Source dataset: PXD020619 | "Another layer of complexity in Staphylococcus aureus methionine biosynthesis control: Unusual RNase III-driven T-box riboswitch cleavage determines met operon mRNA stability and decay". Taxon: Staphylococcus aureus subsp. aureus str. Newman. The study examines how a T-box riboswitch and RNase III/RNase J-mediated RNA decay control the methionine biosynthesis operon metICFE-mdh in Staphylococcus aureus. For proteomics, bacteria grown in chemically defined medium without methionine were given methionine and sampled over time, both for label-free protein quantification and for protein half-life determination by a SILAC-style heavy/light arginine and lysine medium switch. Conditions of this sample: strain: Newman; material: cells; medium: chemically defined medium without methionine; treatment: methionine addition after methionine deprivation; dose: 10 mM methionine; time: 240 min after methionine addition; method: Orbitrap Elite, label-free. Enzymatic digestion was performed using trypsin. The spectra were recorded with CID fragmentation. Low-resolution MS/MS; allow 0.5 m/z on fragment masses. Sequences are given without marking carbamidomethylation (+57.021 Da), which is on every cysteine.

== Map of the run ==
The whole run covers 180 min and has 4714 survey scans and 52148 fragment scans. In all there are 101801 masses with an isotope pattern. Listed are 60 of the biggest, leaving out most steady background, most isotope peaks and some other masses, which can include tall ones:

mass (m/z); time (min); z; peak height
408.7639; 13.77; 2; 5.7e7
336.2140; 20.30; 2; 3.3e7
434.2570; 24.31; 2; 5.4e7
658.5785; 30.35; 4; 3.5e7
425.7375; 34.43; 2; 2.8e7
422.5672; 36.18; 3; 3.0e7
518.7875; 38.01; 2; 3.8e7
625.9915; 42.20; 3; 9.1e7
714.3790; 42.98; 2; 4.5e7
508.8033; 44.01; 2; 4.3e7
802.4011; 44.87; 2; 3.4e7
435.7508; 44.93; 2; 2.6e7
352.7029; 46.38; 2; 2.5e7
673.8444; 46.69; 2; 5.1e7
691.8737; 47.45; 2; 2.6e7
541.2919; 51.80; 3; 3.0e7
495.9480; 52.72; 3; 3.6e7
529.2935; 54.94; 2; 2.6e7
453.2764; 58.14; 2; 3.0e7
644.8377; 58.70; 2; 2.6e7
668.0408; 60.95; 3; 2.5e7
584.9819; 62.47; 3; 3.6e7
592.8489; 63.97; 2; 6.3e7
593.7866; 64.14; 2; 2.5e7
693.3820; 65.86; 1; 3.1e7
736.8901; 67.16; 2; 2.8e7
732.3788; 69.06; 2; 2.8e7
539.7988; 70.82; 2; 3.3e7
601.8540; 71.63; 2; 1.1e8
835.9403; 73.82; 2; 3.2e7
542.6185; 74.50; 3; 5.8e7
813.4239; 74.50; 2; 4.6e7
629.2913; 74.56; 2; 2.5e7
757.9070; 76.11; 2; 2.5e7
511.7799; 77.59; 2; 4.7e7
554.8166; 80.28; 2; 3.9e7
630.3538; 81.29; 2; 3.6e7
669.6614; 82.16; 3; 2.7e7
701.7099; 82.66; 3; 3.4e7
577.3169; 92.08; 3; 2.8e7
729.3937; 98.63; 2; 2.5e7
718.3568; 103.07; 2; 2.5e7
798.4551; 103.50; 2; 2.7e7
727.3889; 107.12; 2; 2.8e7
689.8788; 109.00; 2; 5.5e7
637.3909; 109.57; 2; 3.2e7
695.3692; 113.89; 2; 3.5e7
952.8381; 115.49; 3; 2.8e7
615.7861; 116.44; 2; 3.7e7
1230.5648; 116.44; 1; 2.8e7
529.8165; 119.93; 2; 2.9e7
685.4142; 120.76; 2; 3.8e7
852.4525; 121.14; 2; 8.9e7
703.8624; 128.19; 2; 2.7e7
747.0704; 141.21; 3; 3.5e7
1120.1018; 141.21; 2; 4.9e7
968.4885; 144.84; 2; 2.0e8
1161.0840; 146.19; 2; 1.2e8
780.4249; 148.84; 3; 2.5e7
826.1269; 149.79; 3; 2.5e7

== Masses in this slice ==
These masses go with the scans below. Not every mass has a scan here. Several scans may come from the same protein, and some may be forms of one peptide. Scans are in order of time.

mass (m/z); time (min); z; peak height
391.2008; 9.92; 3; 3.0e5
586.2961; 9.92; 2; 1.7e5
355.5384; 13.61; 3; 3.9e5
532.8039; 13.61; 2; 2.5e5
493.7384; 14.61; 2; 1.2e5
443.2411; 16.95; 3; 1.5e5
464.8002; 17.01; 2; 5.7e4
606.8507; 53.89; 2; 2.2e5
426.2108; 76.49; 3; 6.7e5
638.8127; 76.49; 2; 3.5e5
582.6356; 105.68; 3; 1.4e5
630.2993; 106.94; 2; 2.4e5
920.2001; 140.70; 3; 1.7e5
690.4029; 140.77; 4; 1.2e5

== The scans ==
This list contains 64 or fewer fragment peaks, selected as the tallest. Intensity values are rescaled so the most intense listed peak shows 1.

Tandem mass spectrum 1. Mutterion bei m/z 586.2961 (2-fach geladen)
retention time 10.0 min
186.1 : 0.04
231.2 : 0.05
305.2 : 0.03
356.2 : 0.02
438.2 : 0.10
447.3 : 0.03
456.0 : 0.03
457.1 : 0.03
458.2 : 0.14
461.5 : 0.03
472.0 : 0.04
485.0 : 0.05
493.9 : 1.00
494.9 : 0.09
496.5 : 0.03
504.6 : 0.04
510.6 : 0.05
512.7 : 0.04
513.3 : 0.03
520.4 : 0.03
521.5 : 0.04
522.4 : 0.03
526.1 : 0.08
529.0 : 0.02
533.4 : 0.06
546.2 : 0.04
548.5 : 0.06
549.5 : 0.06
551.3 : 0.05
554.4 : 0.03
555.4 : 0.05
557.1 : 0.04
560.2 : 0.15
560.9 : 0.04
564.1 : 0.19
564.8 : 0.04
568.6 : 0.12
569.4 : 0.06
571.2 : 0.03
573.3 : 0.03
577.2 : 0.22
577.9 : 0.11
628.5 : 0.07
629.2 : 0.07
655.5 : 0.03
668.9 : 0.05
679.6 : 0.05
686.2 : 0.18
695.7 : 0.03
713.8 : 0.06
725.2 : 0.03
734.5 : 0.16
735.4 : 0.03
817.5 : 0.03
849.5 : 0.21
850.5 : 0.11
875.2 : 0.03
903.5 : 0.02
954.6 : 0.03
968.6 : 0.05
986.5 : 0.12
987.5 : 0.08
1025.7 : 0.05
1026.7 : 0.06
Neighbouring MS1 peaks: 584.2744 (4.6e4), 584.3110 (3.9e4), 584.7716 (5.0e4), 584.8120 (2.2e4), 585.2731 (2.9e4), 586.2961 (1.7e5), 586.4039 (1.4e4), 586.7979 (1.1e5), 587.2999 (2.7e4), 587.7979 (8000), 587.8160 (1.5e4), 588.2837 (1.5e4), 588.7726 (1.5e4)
Shortlist: {"GKHDWTQTAK": "99%"}
Annotated peaks: b(2) = 186.1, b(3)-H2O = 305.2, b(4) = 438.2, y(4) = 447.3, y(8)^2+ = 493.9, y(5) = 548.5, prec-H2O^2+ = 577.2, y(6) = 734.5, y(6) isotope = 735.4, y(7) = 849.5, y(7) isotope = 850.5, b(8) = 954.6, y(8)-H2O = 968.6, y(8) = 986.5, y(8) isotope = 987.5, b(9) = 1025.7

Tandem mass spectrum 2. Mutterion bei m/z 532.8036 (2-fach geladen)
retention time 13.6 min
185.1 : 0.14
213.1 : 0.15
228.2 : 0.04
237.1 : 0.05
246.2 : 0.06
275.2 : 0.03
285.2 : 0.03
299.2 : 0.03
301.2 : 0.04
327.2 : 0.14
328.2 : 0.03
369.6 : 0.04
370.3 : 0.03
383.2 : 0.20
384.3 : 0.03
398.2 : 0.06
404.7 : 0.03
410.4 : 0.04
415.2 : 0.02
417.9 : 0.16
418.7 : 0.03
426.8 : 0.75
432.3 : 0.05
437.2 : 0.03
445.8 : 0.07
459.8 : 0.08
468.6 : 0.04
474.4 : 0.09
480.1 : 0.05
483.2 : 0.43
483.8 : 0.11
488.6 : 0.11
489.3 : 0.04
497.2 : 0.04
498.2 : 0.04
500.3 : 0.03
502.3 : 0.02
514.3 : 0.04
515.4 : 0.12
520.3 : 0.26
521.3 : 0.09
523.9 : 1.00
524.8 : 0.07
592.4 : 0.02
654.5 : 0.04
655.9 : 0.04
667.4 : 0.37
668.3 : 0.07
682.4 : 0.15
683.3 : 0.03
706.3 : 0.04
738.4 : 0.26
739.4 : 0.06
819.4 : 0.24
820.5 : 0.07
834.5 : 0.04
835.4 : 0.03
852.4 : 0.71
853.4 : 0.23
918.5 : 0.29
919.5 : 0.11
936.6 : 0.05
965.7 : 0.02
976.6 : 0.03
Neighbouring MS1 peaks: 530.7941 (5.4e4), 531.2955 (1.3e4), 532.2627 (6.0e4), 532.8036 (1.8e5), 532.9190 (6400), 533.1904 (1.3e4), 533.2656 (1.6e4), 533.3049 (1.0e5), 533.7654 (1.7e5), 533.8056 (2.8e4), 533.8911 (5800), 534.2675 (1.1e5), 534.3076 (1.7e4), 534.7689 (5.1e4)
Shortlist: {"VLNAFHHVK": "99%"}
Annotated peaks: a(2) = 185.1, b(2) = 213.1, y(2)-H2O = 228.2, y(2) = 246.2, a(3) = 299.2, b(3) = 327.2, y(6)^2+ = 369.6, y(3) = 383.2, y(3) isotope = 384.3, b(4) = 398.2, y(7)^2+ = 426.8, b(8)^2+ = 459.8, y(8)^2+ = 483.2, y(4)-H2O = 502.3, y(4) = 520.3, y(4) isotope = 521.3, prec-H2O^2+ = 523.9, y(5) = 667.4, y(5) isotope = 668.3, b(6) = 682.4, b(6) isotope = 683.3, y(6) = 738.4, y(6) isotope = 739.4, b(7) = 819.4, b(7) isotope = 820.5, y(7)-H2O = 834.5, y(7) = 852.4, y(7) isotope = 853.4, b(8) = 918.5, b(8) isotope = 919.5

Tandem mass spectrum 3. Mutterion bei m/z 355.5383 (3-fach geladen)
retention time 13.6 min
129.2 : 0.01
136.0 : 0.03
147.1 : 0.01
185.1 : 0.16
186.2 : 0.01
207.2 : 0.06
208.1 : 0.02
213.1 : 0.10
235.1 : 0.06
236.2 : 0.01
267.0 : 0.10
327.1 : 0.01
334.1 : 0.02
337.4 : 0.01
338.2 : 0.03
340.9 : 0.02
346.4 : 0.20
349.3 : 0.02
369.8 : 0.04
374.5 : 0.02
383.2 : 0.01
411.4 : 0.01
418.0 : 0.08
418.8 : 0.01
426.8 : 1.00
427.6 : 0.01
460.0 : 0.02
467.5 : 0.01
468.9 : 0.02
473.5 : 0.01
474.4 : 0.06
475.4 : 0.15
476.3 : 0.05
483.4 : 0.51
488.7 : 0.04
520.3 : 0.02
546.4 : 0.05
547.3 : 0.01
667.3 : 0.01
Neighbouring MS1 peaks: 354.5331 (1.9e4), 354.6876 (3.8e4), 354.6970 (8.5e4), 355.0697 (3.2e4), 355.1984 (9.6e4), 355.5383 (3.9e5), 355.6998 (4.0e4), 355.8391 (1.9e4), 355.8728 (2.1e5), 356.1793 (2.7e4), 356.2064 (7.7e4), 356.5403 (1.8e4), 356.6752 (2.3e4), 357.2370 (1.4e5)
The same neutral mass as scan 2, in a different charge state and at about the same time. The peaks in common include scan 2's b(2), y(6)^2+, y(7)^2+ and y(8)^2+.
Shortlist: {"VLNAFHHVK": "99%"}
Annotated peaks: a(2) = 185.1, b(2) = 213.1, y(6)^2+ = 369.8, y(7)-H2O^2+ or y(7)-NH3^2+ = 418.0, y(7)^2+ = 426.8, y(8)-H2O^2+ = 474.4, y(8)^2+ = 483.4

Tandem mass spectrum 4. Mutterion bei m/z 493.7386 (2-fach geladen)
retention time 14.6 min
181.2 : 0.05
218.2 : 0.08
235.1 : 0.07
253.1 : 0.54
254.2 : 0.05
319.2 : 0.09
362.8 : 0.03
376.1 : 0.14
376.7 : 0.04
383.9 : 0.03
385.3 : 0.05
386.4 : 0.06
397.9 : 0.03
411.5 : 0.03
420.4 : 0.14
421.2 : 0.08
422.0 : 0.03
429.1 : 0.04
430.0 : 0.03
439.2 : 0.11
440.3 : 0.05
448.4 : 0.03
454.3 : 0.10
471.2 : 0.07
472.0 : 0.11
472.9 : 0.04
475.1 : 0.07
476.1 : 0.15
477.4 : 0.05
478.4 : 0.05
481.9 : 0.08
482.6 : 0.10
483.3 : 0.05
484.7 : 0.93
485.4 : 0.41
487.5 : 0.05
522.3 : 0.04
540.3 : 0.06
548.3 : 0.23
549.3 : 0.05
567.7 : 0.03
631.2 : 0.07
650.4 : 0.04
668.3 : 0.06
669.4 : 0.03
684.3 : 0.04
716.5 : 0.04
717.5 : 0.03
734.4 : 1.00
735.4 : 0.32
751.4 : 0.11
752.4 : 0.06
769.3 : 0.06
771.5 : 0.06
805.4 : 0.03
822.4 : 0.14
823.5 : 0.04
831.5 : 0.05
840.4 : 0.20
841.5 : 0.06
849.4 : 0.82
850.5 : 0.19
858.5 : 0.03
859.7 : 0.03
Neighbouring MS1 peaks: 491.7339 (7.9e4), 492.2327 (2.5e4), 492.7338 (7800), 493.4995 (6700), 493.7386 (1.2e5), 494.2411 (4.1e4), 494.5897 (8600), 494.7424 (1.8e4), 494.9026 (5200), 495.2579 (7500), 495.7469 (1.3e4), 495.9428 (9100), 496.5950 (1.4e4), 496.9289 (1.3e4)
Against scan 1, the neutral mass is about 185.12 Da lighter. Recurring here: scan 1's y(5), y(6) and y(7). Moved by the same mass: scan 1's b(4) to 253.1 (b(2) here), b(8) to 769.3 (b(6) here), b(9) to 840.4 (b(7) here).
Shortlist: {"HDWTQTAK": "99%"}
Annotated peaks: y(2) = 218.2, b(2)-H2O = 235.1, b(2) = 253.1, y(3) = 319.2, b(3) = 439.2, prec-H2O^2+ = 484.7, b(4) = 540.3, y(5) = 548.3, y(5) isotope = 549.3, b(5)-H2O = 650.4, b(5) = 668.3, b(5) isotope = 669.4, y(6) = 734.4, y(6) isotope = 735.4, b(6)-H2O = 751.4, b(6) = 769.3, b(7)-H2O = 822.4, b(7) = 840.4, b(7) isotope = 841.5, y(7) = 849.4, y(7) isotope = 850.5

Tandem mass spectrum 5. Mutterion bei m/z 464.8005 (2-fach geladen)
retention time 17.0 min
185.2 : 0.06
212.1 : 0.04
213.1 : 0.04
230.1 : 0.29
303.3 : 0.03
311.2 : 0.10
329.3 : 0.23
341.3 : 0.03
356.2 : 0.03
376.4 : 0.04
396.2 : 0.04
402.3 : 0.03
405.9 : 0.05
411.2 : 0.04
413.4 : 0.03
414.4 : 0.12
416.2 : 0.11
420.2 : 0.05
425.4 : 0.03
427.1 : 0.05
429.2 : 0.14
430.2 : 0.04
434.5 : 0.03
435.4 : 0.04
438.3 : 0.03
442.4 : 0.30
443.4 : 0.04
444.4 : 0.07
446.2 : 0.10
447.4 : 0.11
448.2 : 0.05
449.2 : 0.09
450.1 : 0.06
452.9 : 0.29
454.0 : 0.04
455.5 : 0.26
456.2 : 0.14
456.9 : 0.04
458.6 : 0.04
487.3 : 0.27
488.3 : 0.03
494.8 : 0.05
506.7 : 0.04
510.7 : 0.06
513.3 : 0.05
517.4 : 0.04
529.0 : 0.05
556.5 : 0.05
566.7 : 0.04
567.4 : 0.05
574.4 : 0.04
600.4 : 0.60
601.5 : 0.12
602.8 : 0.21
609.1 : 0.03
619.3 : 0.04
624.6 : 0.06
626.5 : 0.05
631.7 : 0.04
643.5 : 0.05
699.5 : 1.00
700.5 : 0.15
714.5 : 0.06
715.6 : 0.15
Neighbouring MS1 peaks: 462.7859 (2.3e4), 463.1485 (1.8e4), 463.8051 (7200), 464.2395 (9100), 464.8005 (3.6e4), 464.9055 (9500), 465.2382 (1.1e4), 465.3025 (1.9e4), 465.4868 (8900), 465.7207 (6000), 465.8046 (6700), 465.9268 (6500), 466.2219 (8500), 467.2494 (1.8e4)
Shortlist: {"TKVIAIQR": "99%"}
Annotated peaks: b(2)-H2O = 212.1, b(2) = 230.1, y(2) = 303.3, b(3)-H2O = 311.2, b(3) = 329.3, y(3) = 416.2, b(4)-NH3 = 425.4, b(4) = 442.4, b(4) isotope = 443.4, y(4) = 487.3, y(4) isotope = 488.3, b(5) = 513.3, y(5) = 600.4, y(5) isotope = 601.5, b(6) = 626.5, y(6) = 699.5, y(6) isotope = 700.5

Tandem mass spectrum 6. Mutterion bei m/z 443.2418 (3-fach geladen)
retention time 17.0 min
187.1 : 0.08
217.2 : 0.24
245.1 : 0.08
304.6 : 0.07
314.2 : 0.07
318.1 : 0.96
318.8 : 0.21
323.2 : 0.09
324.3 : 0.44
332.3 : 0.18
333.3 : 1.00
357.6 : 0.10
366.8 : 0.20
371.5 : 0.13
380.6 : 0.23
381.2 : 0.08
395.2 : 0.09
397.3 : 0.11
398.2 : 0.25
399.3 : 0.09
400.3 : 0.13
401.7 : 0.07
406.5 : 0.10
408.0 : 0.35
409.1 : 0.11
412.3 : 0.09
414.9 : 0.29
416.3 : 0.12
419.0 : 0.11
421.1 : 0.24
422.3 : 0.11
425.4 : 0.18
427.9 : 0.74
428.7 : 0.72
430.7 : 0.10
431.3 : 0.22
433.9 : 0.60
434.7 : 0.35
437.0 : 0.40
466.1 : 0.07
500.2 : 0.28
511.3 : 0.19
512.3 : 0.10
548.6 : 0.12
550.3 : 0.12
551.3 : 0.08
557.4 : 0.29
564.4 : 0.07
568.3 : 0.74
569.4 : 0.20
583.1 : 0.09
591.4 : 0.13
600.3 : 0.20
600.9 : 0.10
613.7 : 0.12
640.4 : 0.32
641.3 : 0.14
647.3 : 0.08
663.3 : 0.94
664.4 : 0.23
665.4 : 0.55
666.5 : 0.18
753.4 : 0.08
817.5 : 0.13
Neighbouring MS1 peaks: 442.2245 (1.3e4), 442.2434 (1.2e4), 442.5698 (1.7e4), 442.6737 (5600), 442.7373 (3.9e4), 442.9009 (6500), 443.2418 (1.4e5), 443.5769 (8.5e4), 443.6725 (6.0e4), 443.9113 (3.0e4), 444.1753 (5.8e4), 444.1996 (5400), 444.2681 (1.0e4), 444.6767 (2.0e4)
Shortlist: {"TLREYPGLNHK": "99%"}
Annotated peaks: a(2) = 187.1, b(5)^2+ = 332.3, y(6)^2+ = 333.3, y(3) = 398.2, y(3) isotope = 399.3, b(7)-H2O^2+ = 400.3, y(7)^2+ = 414.9, b(8)^2+ = 466.1, b(4) = 500.2, y(4) = 511.3, y(9)^2+ = 557.4, y(5) = 568.3, y(5) isotope = 569.4, b(10)^2+ = 591.4, y(6)-H2O = 647.3, b(5) = 663.3, b(5) isotope = 664.4, y(6) = 665.4, y(6) isotope = 666.5, b(7) = 817.5

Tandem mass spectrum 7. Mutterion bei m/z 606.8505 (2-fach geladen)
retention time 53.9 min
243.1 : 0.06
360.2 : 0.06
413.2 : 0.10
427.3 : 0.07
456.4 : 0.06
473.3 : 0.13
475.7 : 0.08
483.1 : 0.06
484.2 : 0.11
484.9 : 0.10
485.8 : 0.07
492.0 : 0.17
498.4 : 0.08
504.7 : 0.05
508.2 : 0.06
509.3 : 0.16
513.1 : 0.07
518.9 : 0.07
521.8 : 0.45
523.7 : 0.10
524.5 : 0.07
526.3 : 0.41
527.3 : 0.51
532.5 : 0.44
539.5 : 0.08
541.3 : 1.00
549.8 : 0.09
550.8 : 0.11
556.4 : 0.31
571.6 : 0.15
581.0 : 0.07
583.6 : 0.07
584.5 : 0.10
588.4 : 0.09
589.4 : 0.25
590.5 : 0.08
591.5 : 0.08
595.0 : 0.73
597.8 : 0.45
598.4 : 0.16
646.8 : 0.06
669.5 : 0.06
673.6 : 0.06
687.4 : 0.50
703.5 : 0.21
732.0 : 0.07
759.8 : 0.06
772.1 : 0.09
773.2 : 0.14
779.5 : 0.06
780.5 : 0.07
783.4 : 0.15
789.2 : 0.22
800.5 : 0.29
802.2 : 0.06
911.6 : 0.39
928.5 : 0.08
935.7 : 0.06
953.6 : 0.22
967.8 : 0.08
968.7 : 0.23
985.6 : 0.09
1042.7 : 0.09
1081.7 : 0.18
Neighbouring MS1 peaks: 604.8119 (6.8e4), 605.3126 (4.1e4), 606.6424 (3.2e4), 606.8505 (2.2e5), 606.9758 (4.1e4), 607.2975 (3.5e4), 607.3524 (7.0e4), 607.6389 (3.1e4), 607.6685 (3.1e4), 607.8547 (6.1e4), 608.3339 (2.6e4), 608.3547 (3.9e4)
Shortlist: {"AVNQLKEQGLI": "99%"}
Annotated peaks: b(4) = 413.2, b(9)^2+ = 484.9, a(5) = 498.4, b(5)-H2O = 508.2, b(5)-NH3 = 509.3, y(9)^2+ = 521.8, b(5) = 526.3, y(10)^2+ = 571.6, prec-H2O^2+ = 597.8, y(6)-H2O = 669.5, y(6) = 687.4, b(7) = 783.4, y(7) = 800.5, b(8) = 911.6, y(8) = 928.5, b(9) = 968.7, y(9) = 1042.7, b(10) = 1081.7

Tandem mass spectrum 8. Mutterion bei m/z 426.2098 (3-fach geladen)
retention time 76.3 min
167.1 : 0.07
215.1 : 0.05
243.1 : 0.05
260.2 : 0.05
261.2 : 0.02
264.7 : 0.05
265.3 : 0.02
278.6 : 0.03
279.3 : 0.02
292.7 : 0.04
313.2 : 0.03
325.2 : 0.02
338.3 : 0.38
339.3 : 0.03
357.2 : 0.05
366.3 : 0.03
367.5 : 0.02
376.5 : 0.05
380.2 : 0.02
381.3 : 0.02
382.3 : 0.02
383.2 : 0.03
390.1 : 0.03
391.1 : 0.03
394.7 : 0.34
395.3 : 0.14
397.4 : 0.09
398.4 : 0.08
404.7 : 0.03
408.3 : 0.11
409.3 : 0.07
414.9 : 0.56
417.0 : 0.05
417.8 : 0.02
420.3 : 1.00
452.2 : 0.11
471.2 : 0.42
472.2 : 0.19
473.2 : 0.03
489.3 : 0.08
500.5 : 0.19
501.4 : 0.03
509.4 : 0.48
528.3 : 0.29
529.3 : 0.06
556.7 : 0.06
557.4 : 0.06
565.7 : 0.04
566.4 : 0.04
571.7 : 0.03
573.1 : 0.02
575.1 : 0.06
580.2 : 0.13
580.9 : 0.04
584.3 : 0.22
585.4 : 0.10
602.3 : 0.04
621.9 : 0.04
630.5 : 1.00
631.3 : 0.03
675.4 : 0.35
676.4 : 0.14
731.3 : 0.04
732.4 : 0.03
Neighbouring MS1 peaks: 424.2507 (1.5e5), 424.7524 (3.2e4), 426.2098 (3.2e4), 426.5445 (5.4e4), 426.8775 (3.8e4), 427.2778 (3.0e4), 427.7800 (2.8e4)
Shortlist: {"QMNDLFMHLK": "99%"}
Annotated peaks: y(5)^2+ = 338.3, y(6)^2+ = 394.7, y(3) = 397.4, prec-H2O^3+ = 420.3, y(7)^2+ = 452.2, b(4)-H2O = 471.2, b(4) = 489.3, b(8)-H2O^2+ or y(8)-H2O^2+ = 500.5, y(8)^2+ or b(8)^2+ = 509.4, y(4) = 528.3, y(4) isotope = 529.3, b(5)-H2O = 584.3, b(5)-H2O isotope = 585.4, b(5) = 602.3, y(5) = 675.4, y(5) isotope = 676.4

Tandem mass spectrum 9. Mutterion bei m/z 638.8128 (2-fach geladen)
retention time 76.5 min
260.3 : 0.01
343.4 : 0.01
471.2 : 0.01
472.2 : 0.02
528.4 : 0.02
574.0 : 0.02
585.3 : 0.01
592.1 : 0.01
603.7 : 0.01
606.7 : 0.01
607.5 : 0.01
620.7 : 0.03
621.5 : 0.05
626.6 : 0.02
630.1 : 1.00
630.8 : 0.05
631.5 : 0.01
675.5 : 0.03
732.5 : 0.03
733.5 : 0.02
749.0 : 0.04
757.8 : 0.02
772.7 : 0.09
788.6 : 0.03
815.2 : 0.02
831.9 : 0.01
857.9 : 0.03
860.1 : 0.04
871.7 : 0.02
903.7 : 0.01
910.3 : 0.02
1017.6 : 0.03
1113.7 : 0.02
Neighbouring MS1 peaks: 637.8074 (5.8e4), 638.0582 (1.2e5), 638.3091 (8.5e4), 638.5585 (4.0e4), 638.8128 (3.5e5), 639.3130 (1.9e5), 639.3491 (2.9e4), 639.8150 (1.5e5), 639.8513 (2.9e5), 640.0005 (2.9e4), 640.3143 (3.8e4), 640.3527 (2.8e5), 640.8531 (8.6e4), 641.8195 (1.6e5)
Shortlist: {"QMNDLFMHLK": "99%"}
Annotated peaks: b(4)-H2O = 471.2, b(4)-NH3 = 472.2, y(4) = 528.4, prec-H2O^2+ = 630.1, y(5) = 675.5, b(6)-NH3 = 732.5, b(6)-NH3 isotope = 733.5, y(6) = 788.6

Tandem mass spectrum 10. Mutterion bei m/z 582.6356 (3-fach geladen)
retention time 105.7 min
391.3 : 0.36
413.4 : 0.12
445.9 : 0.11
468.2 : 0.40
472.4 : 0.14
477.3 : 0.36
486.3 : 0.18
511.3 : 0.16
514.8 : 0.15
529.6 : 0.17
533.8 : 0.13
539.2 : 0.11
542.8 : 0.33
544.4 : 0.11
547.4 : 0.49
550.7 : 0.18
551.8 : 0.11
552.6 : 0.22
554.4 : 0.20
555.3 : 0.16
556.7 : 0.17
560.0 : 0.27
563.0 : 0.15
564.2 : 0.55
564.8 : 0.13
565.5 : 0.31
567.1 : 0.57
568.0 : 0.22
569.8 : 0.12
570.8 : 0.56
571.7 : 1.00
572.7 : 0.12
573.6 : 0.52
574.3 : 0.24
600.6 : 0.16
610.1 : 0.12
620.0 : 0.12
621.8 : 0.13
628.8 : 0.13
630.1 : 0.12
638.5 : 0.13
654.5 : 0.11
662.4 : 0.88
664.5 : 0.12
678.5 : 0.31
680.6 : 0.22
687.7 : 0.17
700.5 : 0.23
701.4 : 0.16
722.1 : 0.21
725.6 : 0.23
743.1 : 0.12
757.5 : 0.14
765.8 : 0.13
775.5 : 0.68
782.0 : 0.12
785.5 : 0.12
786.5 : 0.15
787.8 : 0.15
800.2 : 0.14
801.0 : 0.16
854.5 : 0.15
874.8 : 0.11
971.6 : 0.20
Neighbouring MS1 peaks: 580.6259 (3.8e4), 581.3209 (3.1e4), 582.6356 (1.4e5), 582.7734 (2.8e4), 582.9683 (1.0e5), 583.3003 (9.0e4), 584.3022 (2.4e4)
Shortlist: {"EGKIDIESVLDGVSER": "99%"}
Annotated peaks: y(3) = 391.3, y(4)-H2O or y(9)-H2O^2+ = 472.4, b(9)-H2O^2+ = 477.3, b(10)^2+ = 542.8, y(5) = 547.4, b(11)^2+ = 600.6, y(6) = 662.4, b(13)^2+ = 678.5, b(14)^2+ = 722.1, a(7) or y(7)-H2O = 757.5, y(7) = 775.5, b(7) = 785.5, b(15)^2+ = 786.5, b(8)-H2O = 854.5, b(9) = 971.6

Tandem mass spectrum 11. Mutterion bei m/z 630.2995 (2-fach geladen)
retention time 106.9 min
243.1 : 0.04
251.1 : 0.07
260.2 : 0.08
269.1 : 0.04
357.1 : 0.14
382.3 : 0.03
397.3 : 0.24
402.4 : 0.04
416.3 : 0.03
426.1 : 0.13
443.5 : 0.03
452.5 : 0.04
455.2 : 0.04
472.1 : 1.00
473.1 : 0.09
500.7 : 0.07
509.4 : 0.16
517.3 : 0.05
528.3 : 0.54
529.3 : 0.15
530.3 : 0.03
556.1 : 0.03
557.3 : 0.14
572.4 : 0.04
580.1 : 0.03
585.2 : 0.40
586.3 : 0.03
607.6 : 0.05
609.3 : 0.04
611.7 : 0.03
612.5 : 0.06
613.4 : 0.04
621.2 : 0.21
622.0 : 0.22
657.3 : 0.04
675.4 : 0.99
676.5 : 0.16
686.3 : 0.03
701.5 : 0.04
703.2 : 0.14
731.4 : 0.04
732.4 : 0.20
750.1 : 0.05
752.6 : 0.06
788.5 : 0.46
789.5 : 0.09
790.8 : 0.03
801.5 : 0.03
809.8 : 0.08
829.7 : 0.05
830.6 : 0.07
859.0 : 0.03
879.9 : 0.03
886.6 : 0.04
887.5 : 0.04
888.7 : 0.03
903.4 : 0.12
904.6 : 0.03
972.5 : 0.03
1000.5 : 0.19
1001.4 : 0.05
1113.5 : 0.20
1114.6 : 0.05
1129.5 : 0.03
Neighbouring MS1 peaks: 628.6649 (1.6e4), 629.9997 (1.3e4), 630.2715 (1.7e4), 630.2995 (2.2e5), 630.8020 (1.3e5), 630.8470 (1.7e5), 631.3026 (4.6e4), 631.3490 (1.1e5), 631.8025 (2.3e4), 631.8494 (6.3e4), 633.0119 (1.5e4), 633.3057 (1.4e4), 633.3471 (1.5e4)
Compared with scan 8, this peptide measures about 17.02 Da lighter. The peaks in common include that scan's y(3), y(4) and y(5). Shifted by that mass: that scan's b(4) to 472.1, b(5) to 585.2.
Shortlist: {"[-17.0265]-QMNDLFMHLK": "99%"}
Annotated peaks: b(2) = 243.1, y(2) = 260.2, b(3) = 357.1, y(3) = 397.3, b(4)-NH3 = 455.2, b(4) = 472.1, b(4) isotope = 473.1, y(8)^2+ = 509.4, y(4) = 528.3, y(4) isotope = 529.3, a(5) or b(9)^2+ = 557.3, b(5) = 585.2, b(5) isotope = 586.3, prec-H2O^2+ = 621.2, y(5) = 675.4, y(5) isotope = 676.5, b(6) = 732.4, y(6) = 788.5, y(6) isotope = 789.5, y(7) = 903.4, y(7) isotope = 904.6, b(8) or y(8)-NH3 = 1000.5, b(9) = 1113.5, b(9) isotope = 1114.6

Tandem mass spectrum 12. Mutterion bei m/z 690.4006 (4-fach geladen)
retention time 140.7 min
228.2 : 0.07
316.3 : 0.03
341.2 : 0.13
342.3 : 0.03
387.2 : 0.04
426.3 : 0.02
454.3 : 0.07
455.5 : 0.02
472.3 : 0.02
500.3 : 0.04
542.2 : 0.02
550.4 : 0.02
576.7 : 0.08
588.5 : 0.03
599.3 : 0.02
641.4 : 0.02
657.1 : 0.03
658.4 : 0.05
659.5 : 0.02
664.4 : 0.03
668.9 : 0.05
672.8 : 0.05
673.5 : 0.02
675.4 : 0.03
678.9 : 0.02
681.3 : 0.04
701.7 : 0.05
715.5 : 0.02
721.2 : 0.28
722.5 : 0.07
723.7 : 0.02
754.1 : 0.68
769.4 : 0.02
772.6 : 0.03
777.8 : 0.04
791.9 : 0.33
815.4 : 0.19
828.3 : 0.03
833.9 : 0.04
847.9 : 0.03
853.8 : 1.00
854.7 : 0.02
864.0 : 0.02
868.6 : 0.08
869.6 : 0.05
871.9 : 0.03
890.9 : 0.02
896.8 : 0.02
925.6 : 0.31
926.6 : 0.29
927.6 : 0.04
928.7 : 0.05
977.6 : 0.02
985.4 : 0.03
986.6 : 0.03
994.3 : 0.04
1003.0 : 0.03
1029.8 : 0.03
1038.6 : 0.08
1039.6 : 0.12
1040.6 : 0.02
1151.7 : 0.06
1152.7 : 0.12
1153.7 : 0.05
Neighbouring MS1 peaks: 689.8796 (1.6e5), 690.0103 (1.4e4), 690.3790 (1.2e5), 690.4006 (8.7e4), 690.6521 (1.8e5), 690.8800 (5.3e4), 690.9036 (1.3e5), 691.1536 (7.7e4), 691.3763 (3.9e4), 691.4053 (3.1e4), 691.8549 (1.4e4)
Shortlist: {"AEDAIVRPQIISGTHAITIALQSLLK": "99%"}
Annotated peaks: b(3) = 316.3, b(4) = 387.2, b(5) = 500.3, y(5) = 588.5, b(6) = 599.3, y(6) = 701.7, y(20)^3+ = 721.2, y(21)^3+ = 754.1, y(7) = 772.6, y(22)^3+ = 791.9, y(23)^3+ = 815.4, y(24)^3+ = 853.8, b(20)^2+ = 1029.8, y(11)-H2O = 1152.7, y(11)-H2O isotope = 1153.7

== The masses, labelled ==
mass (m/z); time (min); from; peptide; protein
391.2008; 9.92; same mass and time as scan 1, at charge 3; GKHDWTQTAK; Uncharacterized protein (A0A0H3K8I0)
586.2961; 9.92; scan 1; GKHDWTQTAK; Uncharacterized protein (A0A0H3K8I0)
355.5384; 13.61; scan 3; VLNAFHHVK; Uncharacterized protein (A0A0H3K8C2)
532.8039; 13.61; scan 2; VLNAFHHVK; Uncharacterized protein (A0A0H3K8C2)
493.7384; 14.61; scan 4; HDWTQTAK; Uncharacterized protein (A0A0H3K8I0)
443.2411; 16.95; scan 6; TLREYPGLNHK; Uncharacterized protein (A0A0H3K8I0)
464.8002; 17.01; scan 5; TKVIAIQR; Uncharacterized protein (A0A0H3K8C2)
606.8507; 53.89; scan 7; AVNQLKEQGLI; Uncharacterized protein (A0A0H3K8C2)
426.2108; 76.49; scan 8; QMNDLFMHLK; Uncharacterized protein (A0A0H3K8I0)
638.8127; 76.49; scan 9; QMNDLFMHLK; Uncharacterized protein (A0A0H3K8I0)
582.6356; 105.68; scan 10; EGKIDIESVLDGVSER; Uncharacterized protein (A0A0H3K8C2)
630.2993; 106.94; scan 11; [-17.0265]-QMNDLFMHLK; Uncharacterized protein (A0A0H3K8I0)
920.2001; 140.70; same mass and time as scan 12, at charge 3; AEDAIVRPQIISGTHAITIALQSLLK; Uncharacterized protein (A0A0H3K8C2)
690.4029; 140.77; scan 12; AEDAIVRPQIISGTHAITIALQSLLK; Uncharacterized protein (A0A0H3K8C2)

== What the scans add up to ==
- Scans 1, 4, 6, 8, 9 and 11: 4 peptides of Uncharacterized protein (NWMN_1244, A0A0H3K8I0). These scans cover residues 36-56 and 95-104 of its 104 residues.
- Scans 2, 3, 5, 7, 10 and 12: 5 peptides of Uncharacterized protein (NWMN_1215, A0A0H3K8C2). These scans cover residues 33-41, 73-98, 142-165 and 402-412 of its 412 residues.